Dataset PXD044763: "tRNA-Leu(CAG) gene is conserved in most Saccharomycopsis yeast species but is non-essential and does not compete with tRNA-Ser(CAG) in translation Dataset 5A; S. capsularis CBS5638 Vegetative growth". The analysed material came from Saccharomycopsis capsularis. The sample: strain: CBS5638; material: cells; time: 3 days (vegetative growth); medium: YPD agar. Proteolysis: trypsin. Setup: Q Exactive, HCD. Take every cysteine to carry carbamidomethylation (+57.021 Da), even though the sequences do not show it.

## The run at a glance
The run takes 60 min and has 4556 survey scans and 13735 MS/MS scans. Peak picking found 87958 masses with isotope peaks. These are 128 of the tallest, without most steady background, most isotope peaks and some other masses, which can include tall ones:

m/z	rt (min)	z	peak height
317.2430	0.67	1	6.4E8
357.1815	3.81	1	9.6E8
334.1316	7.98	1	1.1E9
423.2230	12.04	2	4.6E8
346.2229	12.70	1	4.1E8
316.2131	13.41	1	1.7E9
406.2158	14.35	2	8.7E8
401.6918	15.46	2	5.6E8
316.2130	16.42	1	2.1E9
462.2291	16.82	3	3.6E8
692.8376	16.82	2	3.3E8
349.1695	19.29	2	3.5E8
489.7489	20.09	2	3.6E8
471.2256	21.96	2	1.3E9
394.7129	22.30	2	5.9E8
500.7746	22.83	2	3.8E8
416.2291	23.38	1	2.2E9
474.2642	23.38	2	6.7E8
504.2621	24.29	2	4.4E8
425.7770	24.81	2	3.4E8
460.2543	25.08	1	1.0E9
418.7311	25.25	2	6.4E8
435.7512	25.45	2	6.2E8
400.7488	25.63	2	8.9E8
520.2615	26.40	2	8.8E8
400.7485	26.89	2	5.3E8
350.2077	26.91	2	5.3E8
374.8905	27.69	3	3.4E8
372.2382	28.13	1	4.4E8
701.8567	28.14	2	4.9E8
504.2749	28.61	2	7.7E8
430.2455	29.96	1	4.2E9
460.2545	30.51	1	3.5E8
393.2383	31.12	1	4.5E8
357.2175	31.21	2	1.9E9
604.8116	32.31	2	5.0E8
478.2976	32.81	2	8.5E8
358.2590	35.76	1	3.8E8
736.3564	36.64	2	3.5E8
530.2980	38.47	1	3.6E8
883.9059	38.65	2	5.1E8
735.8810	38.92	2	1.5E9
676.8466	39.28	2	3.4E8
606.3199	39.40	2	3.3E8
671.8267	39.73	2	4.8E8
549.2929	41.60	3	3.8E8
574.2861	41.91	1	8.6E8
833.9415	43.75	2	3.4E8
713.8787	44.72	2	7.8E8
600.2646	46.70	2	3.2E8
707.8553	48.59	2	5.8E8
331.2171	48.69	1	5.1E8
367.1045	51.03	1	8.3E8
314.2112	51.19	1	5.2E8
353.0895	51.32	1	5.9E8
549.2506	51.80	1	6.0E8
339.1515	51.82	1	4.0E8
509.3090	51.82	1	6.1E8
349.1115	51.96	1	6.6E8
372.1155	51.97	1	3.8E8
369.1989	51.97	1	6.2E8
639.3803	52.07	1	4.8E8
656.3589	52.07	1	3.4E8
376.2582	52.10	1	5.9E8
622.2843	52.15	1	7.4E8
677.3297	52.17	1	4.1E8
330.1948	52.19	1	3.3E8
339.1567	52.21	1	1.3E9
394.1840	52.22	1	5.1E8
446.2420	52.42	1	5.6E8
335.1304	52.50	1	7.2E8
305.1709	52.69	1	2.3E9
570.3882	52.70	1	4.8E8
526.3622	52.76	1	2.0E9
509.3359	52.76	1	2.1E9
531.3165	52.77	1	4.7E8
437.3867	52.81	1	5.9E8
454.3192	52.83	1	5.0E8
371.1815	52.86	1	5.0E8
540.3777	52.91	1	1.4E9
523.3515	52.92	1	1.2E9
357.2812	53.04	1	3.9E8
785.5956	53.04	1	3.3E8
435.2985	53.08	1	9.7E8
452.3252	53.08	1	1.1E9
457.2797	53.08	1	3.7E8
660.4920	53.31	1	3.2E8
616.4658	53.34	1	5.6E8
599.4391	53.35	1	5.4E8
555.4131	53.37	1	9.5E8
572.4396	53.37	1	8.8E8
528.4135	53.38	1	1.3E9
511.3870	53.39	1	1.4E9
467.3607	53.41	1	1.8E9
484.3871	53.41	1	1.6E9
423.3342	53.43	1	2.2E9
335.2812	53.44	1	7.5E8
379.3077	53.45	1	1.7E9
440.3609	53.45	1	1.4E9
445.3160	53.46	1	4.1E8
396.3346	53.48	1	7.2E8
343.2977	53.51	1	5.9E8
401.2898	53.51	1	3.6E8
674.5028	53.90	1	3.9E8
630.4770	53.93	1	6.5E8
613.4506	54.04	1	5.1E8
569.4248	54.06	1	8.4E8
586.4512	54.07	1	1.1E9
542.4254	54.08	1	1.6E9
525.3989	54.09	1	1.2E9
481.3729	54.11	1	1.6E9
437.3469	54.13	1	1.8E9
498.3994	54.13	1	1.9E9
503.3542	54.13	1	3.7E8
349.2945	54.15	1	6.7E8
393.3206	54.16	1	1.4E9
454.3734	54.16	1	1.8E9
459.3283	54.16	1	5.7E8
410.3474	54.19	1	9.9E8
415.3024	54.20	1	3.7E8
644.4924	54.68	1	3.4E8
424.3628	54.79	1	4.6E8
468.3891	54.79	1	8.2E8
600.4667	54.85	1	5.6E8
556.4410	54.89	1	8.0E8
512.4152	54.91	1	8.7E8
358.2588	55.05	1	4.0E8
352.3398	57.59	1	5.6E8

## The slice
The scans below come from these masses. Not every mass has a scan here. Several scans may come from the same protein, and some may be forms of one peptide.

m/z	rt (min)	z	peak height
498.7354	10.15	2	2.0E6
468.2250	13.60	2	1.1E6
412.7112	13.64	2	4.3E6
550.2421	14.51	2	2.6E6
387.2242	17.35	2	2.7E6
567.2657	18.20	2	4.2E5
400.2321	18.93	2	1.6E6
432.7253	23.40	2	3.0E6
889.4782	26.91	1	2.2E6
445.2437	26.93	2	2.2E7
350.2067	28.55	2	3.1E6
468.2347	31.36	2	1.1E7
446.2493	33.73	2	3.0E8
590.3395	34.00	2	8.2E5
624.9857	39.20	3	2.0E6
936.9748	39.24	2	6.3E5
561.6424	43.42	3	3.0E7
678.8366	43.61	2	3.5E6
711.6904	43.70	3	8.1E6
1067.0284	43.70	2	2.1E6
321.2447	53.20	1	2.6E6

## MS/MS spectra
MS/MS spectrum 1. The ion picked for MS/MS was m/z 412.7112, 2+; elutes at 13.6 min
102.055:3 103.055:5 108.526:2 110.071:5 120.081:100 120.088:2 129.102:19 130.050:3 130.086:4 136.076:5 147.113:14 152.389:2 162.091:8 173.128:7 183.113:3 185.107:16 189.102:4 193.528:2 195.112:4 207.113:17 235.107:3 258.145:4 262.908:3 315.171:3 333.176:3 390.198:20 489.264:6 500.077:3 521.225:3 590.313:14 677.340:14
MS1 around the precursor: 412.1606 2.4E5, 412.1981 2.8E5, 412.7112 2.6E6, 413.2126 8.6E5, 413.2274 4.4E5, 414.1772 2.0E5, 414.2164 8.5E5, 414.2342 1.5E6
Peak identities: [(102.055, "immonium E"), (120.081, "immonium F"), (129.102, "y1-H2O"), (130.086, "y1-NH3"), (147.113, "y1"), (207.113, "a2"), (235.107, "b2"), (258.145, "y2-H2O"), (333.176, "y3"), (390.198, "y4"), (489.264, "y5"), (590.313, "y6"), (677.340, "y7")]
Suggested sequence: FSTVGGEK
P(correct): 99%

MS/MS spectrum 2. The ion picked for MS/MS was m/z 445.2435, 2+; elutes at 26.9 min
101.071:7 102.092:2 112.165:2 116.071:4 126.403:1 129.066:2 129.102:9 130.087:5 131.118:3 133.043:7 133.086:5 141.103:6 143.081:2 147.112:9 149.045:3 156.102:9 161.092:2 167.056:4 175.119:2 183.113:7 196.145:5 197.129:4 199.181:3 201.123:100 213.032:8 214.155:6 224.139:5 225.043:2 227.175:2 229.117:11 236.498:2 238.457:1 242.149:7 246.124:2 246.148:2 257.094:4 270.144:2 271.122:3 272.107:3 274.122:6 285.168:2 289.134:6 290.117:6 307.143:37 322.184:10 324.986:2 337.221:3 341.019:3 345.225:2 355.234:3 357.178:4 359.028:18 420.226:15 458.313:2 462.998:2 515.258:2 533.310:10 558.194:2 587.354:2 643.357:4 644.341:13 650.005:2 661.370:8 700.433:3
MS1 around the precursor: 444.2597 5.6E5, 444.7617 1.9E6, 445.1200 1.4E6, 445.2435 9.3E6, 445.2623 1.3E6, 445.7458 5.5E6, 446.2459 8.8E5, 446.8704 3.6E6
Peak identities: [(101.071, "immonium Q"), (129.102, "y1-H2O"), (130.087, "y1-NH3"), (133.043, "immonium C(cam)"), (147.112, "y1"), (199.181, "internal II-CO"), (201.123, "a2"), (214.155, "internal IQ-CO"), (227.175, "internal II"), (229.117, "b2"), (242.149, "internal IQ"), (246.124, "internal IC-CO"), (274.122, "internal IC"), (289.134, "y2-H2O"), (290.117, "y2-NH3"), (307.143, "y2"), (355.234, "internal IQI"), (357.178, "b3"), (420.226, "y3"), (533.310, "y4"), (644.341, "y5-NH3"), (661.370, "y5")]
Suggested sequence: DIQIICK
P(correct): 95%

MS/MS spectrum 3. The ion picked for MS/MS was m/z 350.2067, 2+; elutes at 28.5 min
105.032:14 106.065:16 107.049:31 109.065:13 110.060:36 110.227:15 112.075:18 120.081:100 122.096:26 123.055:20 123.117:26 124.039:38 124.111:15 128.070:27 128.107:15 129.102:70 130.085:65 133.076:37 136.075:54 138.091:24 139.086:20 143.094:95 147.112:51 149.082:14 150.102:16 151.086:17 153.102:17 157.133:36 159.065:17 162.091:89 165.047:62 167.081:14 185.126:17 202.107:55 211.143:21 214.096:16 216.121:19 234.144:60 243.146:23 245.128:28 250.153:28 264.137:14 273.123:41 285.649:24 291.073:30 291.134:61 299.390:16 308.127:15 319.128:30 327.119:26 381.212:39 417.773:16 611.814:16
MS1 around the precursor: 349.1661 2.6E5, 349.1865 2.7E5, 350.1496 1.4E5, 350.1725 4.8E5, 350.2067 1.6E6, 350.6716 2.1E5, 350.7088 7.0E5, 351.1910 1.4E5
Peak identities: no ion series assigned
Suggested sequence: not identified

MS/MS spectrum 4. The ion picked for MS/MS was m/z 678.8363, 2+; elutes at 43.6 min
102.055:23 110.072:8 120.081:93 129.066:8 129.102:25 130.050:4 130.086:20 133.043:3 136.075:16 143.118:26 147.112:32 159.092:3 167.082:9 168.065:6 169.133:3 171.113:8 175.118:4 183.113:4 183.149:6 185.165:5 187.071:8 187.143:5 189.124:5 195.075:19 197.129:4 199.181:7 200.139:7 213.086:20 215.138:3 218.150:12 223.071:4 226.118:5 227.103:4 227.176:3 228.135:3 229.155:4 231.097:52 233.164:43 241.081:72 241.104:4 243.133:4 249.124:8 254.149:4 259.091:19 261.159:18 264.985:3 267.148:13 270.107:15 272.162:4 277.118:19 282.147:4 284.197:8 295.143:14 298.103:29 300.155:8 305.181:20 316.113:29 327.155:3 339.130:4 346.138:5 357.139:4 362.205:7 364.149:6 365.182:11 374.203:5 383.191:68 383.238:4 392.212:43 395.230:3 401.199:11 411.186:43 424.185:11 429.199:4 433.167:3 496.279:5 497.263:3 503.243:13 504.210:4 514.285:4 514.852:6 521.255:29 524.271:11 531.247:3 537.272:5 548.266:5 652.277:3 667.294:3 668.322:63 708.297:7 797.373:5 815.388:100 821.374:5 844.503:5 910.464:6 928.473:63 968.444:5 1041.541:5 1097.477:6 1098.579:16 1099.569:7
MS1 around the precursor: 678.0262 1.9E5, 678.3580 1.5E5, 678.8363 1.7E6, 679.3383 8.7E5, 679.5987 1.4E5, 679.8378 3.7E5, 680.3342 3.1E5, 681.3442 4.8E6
Peak identities: no ion series assigned
Suggested sequence: no peptide assigned

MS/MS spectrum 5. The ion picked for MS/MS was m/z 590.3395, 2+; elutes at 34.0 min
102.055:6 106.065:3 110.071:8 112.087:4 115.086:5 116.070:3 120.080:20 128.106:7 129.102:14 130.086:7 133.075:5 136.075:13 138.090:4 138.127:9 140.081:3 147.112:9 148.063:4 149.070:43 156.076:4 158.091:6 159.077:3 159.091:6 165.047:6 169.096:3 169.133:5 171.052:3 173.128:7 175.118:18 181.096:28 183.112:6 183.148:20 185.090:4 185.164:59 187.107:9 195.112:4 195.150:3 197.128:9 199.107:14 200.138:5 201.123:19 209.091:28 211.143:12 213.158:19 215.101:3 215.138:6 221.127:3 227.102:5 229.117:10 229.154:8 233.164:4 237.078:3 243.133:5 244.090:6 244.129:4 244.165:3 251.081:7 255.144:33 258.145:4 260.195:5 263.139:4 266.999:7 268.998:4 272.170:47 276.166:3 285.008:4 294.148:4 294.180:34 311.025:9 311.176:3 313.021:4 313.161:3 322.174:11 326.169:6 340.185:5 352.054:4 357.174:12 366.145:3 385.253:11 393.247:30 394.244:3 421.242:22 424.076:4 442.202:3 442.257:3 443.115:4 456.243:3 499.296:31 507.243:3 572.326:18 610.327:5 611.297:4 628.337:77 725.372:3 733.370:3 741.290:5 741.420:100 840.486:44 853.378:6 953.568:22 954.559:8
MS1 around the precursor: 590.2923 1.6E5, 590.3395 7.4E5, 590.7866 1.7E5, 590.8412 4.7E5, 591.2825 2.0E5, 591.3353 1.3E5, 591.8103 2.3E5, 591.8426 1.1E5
Peak identities: no ion series assigned
Suggested sequence: no confident match

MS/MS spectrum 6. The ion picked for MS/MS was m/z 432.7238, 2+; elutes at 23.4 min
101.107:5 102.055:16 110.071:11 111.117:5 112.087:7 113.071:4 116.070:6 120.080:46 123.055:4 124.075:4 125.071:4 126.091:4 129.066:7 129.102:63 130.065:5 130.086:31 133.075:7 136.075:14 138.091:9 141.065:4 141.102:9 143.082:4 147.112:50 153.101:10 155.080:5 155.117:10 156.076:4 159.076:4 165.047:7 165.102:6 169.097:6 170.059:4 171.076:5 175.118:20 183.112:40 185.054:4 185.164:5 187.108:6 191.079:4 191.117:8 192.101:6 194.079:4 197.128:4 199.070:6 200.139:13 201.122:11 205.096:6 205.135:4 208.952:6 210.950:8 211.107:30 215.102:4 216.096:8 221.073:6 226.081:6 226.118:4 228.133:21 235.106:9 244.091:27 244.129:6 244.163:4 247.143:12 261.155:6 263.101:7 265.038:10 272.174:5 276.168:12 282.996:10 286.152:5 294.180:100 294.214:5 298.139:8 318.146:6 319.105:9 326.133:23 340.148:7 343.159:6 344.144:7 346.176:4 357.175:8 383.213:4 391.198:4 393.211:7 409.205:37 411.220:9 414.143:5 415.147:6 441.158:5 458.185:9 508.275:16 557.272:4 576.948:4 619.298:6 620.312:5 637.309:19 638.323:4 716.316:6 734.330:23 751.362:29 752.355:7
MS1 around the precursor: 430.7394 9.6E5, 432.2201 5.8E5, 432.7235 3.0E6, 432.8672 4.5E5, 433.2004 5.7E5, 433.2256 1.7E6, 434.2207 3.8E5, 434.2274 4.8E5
Peak identities: [(101.107, "immonium K"), (102.055, "immonium E"), (120.080, "immonium F"), (129.102, "y1-H2O"), (130.086, "y1-NH3"), (147.112, "y1"), (200.139, "a2"), (211.107, "b2-NH3"), (228.133, "b2"), (276.168, "y2-H2O"), (294.180, "y2"), (326.133, "internal EVD-H2O"), (340.148, "b3-NH3"), (343.159, "internal NEV"), (344.144, "internal EVD"), (357.175, "b3"), (391.198, "y3-H2O"), (409.205, "y3"), (458.185, "internal NEVD"), (508.275, "y4"), (619.298, "y5-H2O"), (637.309, "y5"), (734.330, "y6-NH3"), (751.362, "y6")]
Suggested sequence: LNEVDFK
P(correct): 99%

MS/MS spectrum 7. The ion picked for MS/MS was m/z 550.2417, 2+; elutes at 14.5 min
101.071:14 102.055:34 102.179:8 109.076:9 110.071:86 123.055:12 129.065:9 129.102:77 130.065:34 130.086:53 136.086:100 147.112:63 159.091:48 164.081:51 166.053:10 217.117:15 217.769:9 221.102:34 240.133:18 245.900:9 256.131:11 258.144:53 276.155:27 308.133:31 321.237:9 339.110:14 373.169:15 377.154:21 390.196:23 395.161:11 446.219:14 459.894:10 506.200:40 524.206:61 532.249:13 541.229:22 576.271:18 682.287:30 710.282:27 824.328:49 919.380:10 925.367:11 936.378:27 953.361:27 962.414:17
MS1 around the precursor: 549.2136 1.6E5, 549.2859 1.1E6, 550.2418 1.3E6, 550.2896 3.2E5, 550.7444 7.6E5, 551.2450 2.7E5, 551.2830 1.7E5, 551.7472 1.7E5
Peak identities: no ion series assigned
Suggested sequence: not identified

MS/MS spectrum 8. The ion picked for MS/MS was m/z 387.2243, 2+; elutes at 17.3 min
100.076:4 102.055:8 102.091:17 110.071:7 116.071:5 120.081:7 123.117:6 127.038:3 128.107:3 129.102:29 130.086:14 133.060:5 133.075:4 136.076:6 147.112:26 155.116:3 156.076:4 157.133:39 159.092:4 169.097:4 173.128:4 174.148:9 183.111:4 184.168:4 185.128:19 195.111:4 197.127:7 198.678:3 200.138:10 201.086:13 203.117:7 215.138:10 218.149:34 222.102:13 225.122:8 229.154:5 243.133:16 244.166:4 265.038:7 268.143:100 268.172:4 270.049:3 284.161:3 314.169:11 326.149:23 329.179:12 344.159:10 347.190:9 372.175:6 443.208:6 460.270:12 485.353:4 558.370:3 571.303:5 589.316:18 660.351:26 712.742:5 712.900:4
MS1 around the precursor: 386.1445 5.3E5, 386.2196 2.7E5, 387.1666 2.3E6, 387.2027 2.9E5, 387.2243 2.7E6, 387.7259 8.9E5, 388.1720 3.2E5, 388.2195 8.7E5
Peak identities: [(102.055, "immonium E"), (129.102, "y1-H2O"), (130.086, "y1-NH3"), (147.112, "y1"), (157.133, "a2"), (185.128, "b2"), (200.138, "y2-H2O"), (218.149, "y2"), (314.169, "b3"), (329.179, "y3-H2O"), (347.190, "y3"), (372.175, "internal ELE"), (443.208, "internal AELE"), (460.270, "y4"), (571.303, "y5-H2O"), (589.316, "y5"), (660.351, "y6")]
Suggested sequence: LAELEAK
P(correct): 99%

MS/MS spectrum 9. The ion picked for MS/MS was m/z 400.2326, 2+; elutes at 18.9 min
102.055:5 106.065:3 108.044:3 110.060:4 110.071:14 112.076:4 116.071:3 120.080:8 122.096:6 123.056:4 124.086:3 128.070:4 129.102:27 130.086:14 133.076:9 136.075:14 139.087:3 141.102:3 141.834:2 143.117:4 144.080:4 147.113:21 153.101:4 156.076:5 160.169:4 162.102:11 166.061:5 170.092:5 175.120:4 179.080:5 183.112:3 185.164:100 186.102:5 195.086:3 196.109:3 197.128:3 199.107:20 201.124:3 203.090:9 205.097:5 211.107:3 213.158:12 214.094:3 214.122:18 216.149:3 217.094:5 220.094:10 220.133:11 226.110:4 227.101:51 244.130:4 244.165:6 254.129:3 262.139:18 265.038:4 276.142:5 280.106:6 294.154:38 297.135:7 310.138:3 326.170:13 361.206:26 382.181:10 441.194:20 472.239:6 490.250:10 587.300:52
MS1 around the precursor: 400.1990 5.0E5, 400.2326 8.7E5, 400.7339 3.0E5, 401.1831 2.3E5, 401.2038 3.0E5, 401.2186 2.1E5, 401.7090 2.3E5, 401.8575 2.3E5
Peak identities: [(102.055, "immonium E"), (129.102, "y1-H2O"), (130.086, "y1-NH3"), (147.113, "y1"), (185.164, "a2"), (199.107, "internal PE-CO"), (213.158, "b2"), (227.101, "internal PE"), (244.130, "y2-H2O"), (262.139, "y2"), (294.154, "y5^2+"), (326.170, "internal PEV"), (361.206, "y3"), (441.194, "internal PEVD"), (472.239, "y4-H2O"), (490.250, "y4"), (587.300, "y5")]
Suggested sequence: VIPEVDK
P(correct): 90%

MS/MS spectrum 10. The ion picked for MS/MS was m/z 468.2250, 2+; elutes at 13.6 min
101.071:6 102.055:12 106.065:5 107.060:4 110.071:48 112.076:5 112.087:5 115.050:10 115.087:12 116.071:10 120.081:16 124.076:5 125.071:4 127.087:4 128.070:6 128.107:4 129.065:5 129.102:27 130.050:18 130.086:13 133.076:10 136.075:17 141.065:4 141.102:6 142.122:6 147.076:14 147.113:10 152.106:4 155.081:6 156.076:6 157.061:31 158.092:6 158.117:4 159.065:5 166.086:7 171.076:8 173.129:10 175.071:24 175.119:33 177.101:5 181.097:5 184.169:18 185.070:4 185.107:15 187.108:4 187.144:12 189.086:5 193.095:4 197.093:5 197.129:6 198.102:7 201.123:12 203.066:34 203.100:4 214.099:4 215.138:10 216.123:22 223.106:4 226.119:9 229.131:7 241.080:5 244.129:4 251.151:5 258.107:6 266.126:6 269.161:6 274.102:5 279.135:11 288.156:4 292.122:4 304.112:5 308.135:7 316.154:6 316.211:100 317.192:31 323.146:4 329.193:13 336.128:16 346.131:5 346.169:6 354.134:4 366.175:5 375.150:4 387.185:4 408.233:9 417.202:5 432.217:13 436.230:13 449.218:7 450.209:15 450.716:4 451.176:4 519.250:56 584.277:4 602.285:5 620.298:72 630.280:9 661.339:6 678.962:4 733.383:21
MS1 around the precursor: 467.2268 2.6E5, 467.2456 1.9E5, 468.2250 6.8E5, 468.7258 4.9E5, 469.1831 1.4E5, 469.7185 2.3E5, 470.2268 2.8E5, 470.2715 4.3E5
Peak identities: [(112.087, "immonium R-NH3"), (158.092, "y1-NH3"), (175.071, "a2"), (175.119, "y1"), (203.066, "b2"), (229.131, "y2-NH3"), (258.107, "internal DAA"), (274.102, "internal SDA"), (288.156, "a3"), (304.112, "internal TSD"), (317.192, "y3"), (375.150, "internal TSDA"), (432.217, "y4"), (519.250, "y5"), (602.285, "y6-H2O"), (620.298, "y6"), (733.383, "y7")]
Suggested sequence: SDLTSDAAR
P(correct): 99%

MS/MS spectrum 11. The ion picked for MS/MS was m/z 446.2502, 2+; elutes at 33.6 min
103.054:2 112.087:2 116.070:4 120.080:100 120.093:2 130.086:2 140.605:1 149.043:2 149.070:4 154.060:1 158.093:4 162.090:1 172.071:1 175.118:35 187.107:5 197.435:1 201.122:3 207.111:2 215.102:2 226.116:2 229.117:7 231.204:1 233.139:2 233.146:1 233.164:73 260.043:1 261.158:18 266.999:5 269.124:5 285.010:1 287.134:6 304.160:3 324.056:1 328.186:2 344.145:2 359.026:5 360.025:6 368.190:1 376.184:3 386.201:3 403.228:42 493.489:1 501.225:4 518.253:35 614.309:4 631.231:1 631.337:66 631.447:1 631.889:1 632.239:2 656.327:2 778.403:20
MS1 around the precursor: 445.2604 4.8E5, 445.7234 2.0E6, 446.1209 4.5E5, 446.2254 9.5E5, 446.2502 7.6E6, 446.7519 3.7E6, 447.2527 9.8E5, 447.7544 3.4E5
Peak identities: [(112.087, "immonium R-NH3"), (120.080, "immonium F"), (158.093, "y1-NH3"), (175.118, "y1"), (187.107, "internal DV-CO"), (201.122, "internal ID-CO"), (215.102, "internal DV"), (229.117, "internal ID"), (233.164, "a2"), (261.158, "b2"), (287.134, "y2-NH3"), (304.160, "y2"), (328.186, "internal IDV"), (344.145, "internal DVE"), (376.184, "internal FID"), (386.201, "y3-NH3"), (403.228, "y3"), (501.225, "y4-NH3"), (518.253, "y4"), (614.309, "y5-NH3"), (631.337, "y5"), (778.403, "y6")]
Suggested sequence: LFIDVER
P(correct): 98%

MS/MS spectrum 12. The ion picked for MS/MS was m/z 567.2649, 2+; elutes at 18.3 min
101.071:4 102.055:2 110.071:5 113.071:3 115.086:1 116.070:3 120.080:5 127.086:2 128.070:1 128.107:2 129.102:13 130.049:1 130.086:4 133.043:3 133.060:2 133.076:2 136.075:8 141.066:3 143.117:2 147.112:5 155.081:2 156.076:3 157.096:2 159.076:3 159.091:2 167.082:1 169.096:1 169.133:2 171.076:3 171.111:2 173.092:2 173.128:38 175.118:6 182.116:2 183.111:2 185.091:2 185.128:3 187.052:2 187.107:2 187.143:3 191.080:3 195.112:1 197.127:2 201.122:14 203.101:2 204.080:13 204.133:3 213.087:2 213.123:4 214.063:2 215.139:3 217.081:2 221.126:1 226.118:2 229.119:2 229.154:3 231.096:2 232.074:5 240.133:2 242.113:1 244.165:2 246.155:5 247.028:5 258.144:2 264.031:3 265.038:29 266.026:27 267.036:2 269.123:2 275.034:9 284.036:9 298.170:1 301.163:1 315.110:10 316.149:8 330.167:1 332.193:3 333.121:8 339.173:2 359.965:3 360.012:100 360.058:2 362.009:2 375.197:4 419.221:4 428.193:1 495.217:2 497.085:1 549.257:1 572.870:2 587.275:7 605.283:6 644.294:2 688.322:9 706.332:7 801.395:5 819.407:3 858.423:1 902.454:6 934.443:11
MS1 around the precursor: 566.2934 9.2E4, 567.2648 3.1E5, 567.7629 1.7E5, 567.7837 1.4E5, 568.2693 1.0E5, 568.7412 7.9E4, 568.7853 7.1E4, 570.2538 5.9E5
Peak identities: [(102.055, "immonium E"), (133.043, "a1"), (175.118, "y1"), (204.080, "a2"), (214.063, "b2-H2O"), (232.074, "b2"), (246.155, "y2"), (315.110, "b3-H2O"), (333.121, "b3"), (375.197, "y3"), (428.193, "b4-H2O"), (587.275, "y5"), (688.322, "y6"), (902.454, "y8")]
Suggested sequence: CATITPDEAR
P(correct): 99%

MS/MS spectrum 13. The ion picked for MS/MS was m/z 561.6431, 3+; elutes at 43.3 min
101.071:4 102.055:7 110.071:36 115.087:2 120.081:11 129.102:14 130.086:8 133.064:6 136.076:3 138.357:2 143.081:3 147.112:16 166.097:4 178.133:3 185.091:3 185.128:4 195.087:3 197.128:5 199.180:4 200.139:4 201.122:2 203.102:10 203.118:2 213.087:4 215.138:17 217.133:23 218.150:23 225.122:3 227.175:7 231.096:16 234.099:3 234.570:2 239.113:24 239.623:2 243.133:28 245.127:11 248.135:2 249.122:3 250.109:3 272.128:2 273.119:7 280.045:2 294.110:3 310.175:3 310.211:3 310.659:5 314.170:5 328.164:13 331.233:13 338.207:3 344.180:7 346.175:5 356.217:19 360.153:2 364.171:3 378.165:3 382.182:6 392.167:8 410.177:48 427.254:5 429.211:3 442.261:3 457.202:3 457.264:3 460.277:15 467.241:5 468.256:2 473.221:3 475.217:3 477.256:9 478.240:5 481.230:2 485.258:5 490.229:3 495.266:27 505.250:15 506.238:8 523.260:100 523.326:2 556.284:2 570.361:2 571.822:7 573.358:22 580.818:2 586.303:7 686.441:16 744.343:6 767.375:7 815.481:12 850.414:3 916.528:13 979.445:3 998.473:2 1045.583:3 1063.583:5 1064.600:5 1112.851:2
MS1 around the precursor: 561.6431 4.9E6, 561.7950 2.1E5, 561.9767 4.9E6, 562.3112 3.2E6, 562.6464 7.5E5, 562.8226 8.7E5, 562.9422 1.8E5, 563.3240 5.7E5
Peak identities: no ion series assigned
Suggested sequence: none found

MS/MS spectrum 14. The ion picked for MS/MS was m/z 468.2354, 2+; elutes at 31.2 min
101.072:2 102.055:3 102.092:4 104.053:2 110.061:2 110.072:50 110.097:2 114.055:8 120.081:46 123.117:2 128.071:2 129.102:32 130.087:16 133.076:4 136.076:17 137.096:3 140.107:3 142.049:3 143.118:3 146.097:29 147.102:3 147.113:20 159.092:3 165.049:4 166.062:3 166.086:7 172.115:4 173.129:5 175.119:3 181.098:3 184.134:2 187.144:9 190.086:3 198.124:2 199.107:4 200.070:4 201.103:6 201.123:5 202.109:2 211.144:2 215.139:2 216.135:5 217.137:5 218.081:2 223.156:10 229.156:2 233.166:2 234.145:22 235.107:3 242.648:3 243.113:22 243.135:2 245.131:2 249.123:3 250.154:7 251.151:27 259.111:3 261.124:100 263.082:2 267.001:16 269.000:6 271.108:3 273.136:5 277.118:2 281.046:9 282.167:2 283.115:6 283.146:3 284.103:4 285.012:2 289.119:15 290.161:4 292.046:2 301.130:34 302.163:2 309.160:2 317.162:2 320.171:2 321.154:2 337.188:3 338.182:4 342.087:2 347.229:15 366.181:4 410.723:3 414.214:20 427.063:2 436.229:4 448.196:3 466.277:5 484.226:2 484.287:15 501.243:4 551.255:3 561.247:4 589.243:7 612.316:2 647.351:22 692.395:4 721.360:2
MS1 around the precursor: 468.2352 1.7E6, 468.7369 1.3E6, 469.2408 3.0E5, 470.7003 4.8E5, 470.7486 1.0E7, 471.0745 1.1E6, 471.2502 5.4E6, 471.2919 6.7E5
Peak identities: [(110.072, "immonium H"), (114.055, "a1"), (120.081, "immonium F"), (129.102, "y1-H2O"), (130.087, "y1-NH3"), (136.076, "immonium Y"), (142.049, "b1"), (147.113, "y1"), (173.129, "internal LS-CO"), (201.123, "internal LS"), (216.135, "y2-H2O"), (223.156, "internal HL-CO"), (234.145, "y2"), (242.648, "y4^2+"), (251.151, "internal HL"), (261.124, "a2"), (271.108, "b2-H2O"), (273.136, "internal YH-CO"), (289.119, "b2"), (301.130, "internal YH"), (320.171, "internal HLS-H2O"), (338.182, "internal HLS"), (347.229, "y3"), (414.214, "internal YHL"), (448.196, "internal FYH"), (466.277, "y4-H2O"), (484.287, "y4"), (501.243, "internal YHLS"), (561.247, "a4"), (589.243, "b4"), (647.351, "y5")]
Suggested sequence: [+26.0157]-DFYHLSK
P(correct): 80%
Next best: other, probability 20%

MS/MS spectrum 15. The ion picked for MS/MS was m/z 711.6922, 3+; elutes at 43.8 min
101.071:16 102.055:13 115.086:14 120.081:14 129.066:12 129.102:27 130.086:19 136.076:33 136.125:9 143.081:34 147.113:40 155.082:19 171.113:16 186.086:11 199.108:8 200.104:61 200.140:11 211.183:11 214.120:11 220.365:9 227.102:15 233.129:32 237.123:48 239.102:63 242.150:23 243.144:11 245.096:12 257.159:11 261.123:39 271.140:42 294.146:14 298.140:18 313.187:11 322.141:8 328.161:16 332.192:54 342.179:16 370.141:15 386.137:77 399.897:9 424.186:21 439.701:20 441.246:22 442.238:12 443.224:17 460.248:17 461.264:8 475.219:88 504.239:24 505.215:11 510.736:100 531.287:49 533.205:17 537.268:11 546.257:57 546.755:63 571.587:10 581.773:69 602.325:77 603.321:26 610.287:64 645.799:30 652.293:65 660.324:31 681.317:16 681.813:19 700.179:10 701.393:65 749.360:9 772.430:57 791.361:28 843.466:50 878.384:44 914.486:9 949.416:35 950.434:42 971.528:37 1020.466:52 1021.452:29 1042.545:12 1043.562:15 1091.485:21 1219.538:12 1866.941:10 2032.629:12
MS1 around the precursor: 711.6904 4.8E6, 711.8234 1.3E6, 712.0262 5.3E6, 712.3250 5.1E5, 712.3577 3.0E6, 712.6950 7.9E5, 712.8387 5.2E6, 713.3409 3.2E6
Peak identities: [(101.071, "immonium Q"), (102.055, "immonium E"), (129.102, "y1-H2O"), (130.086, "y1-NH3"), (136.076, "immonium Y"), (147.113, "y1"), (200.104, "internal AAG"), (214.120, "internal AAA"), (233.129, "a2"), (242.150, "internal AAV"), (257.159, "y2-H2O"), (261.123, "b2"), (271.140, "internal AAQ"), (298.140, "internal PEA"), (313.187, "internal AAAV"), (328.161, "internal AAQG"), (332.192, "y3"), (424.186, "b3"), (442.238, "y4-H2O"), (443.224, "y4-NH3"), (460.248, "y4"), (531.287, "y5"), (537.268, "b4"), (602.325, "y6"), (652.293, "b5"), (701.393, "y7"), (772.430, "y8"), (843.466, "y9"), (878.384, "b7"), (971.528, "y11"), (1020.466, "b9")]
Suggested sequence: PYYLDPEAAAAGAAAVAAQGQK
P(correct): 99%

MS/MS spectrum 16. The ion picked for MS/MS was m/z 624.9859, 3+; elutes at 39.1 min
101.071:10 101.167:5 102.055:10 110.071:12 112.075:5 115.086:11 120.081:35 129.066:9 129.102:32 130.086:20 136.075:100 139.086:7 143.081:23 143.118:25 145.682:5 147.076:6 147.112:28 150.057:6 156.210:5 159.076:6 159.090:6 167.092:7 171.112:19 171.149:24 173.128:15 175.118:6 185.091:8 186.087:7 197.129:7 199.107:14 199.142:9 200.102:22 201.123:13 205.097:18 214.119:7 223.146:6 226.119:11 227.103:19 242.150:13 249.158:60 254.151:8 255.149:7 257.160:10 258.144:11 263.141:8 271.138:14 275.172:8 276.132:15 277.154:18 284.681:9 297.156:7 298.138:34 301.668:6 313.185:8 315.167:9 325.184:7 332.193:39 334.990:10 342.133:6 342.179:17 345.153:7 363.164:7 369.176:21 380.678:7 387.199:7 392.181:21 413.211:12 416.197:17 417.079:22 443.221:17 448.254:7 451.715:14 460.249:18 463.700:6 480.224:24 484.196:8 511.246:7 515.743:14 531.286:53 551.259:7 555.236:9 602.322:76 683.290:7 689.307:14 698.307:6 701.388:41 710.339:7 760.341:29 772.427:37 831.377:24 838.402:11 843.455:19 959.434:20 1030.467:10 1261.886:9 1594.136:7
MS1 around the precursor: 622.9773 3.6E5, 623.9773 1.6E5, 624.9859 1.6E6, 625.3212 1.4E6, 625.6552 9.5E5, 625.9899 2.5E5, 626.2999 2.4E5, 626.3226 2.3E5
Against scan 15, the neutral mass is about 260.12 Da lighter. Recurring here: scan 15's y1, y3, y4, y5, y6, y7, y8 and y9. Moved by the same mass: that scan's b4 to 277.154 (b2 here), b5 to 392.181 (b3 here), b9 to 760.341 (b7 here).
Peak identities: [(101.071, "immonium Q"), (102.055, "immonium E"), (115.086, "internal AA-CO"), (129.066, "internal AG"), (129.102, "y1-H2O"), (130.086, "y1-NH3"), (136.075, "immonium Y"), (143.081, "internal AA"), (143.118, "internal AV-CO"), (147.112, "y1"), (171.112, "internal AV"), (186.087, "internal QG"), (199.107, "internal PE-CO"), (200.102, "internal AQ"), (214.119, "internal AAA"), (227.103, "internal PE"), (242.150, "internal AAV"), (249.158, "a2"), (257.160, "y2-H2O"), (258.144, "y2-NH3"), (271.138, "internal AAQ"), (275.172, "y2"), (277.154, "b2"), (298.138, "internal PEA"), (301.668, "y6^2+"), (313.185, "internal AAAV"), (315.167, "y3-NH3"), (332.193, "y3"), (369.176, "internal PEAA"), (392.181, "b3"), (443.221, "y4-NH3"), (460.249, "y4"), (511.246, "internal PEAAAA"), (531.286, "y5"), (602.322, "y6"), (689.307, "b6"), (701.388, "y7"), (760.341, "b7"), (772.427, "y8"), (831.377, "b8"), (843.455, "y9"), (959.434, "b10"), (1030.467, "b11")]
Suggested sequence: YLDPEAAAAGAAAVAAQGQK
P(correct): 99%

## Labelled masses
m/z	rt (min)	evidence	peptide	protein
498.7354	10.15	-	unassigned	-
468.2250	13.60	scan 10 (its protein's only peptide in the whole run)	SDLTSDAAR	DNA replication licensing factor MCM4 (A0AAV5QRK2) (rests on one peptide)
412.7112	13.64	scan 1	FSTVGGEK	Catalase (A0AAV5QE31)
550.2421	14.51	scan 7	unassigned	-
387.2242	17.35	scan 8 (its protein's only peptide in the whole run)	LAELEAK	Septin (A0AAV5QUT5) (rests on one peptide)
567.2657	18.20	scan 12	CATITPDEAR	Isocitrate dehydrogenase [NADP] (A0AAV5QV52)
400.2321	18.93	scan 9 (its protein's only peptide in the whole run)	VIPEVDK	Phosphoribosylglycinamide formyltransferase (A0AAV5QNL9) (rests on one peptide)
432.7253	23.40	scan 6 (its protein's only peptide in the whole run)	LNEVDFK	F-actin-capping protein subunit alpha (A0AAV5QDK4) (rests on one peptide)
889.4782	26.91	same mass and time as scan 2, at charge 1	DIQIICK	Pyruvate kinase (A0AAV5QDD5)
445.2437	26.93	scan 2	DIQIICK	Pyruvate kinase (A0AAV5QDD5)
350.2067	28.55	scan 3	unassigned	-
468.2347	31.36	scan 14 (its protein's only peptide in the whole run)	[+26.0157]-DFYHLSK (uncertain)	Porin (A0AAV5QEX3), if the peptide is right (rests on one peptide)
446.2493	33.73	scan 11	LFIDVER	phosphoglycerate mutase (2,3-diphosphoglycerate-dependent) (A0AAV5QM16)
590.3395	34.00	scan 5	unassigned	-
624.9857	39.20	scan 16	YLDPEAAAAGAAAVAAQGQK	phosphoglycerate mutase (2,3-diphosphoglycerate-dependent) (A0AAV5QM16)
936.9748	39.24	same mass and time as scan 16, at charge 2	YLDPEAAAAGAAAVAAQGQK	phosphoglycerate mutase (2,3-diphosphoglycerate-dependent) (A0AAV5QM16)
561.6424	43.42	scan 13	unassigned	-
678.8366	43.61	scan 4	unassigned	-
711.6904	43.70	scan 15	PYYLDPEAAAAGAAAVAAQGQK	phosphoglycerate mutase (2,3-diphosphoglycerate-dependent) (A0AAV5QM16)
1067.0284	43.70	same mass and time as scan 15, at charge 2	PYYLDPEAAAAGAAAVAAQGQK	phosphoglycerate mutase (2,3-diphosphoglycerate-dependent) (A0AAV5QM16)
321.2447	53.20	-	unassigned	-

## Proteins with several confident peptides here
- Scans 11, 15 and 16: 3 peptides of phosphoglycerate mutase (2,3-diphosphoglycerate-dependent) (DASC09_027150, A0AAV5QM16, Saccharomycopsis crataegensis). These scans cover residues 76-82 and 227-248 of its 249 residues.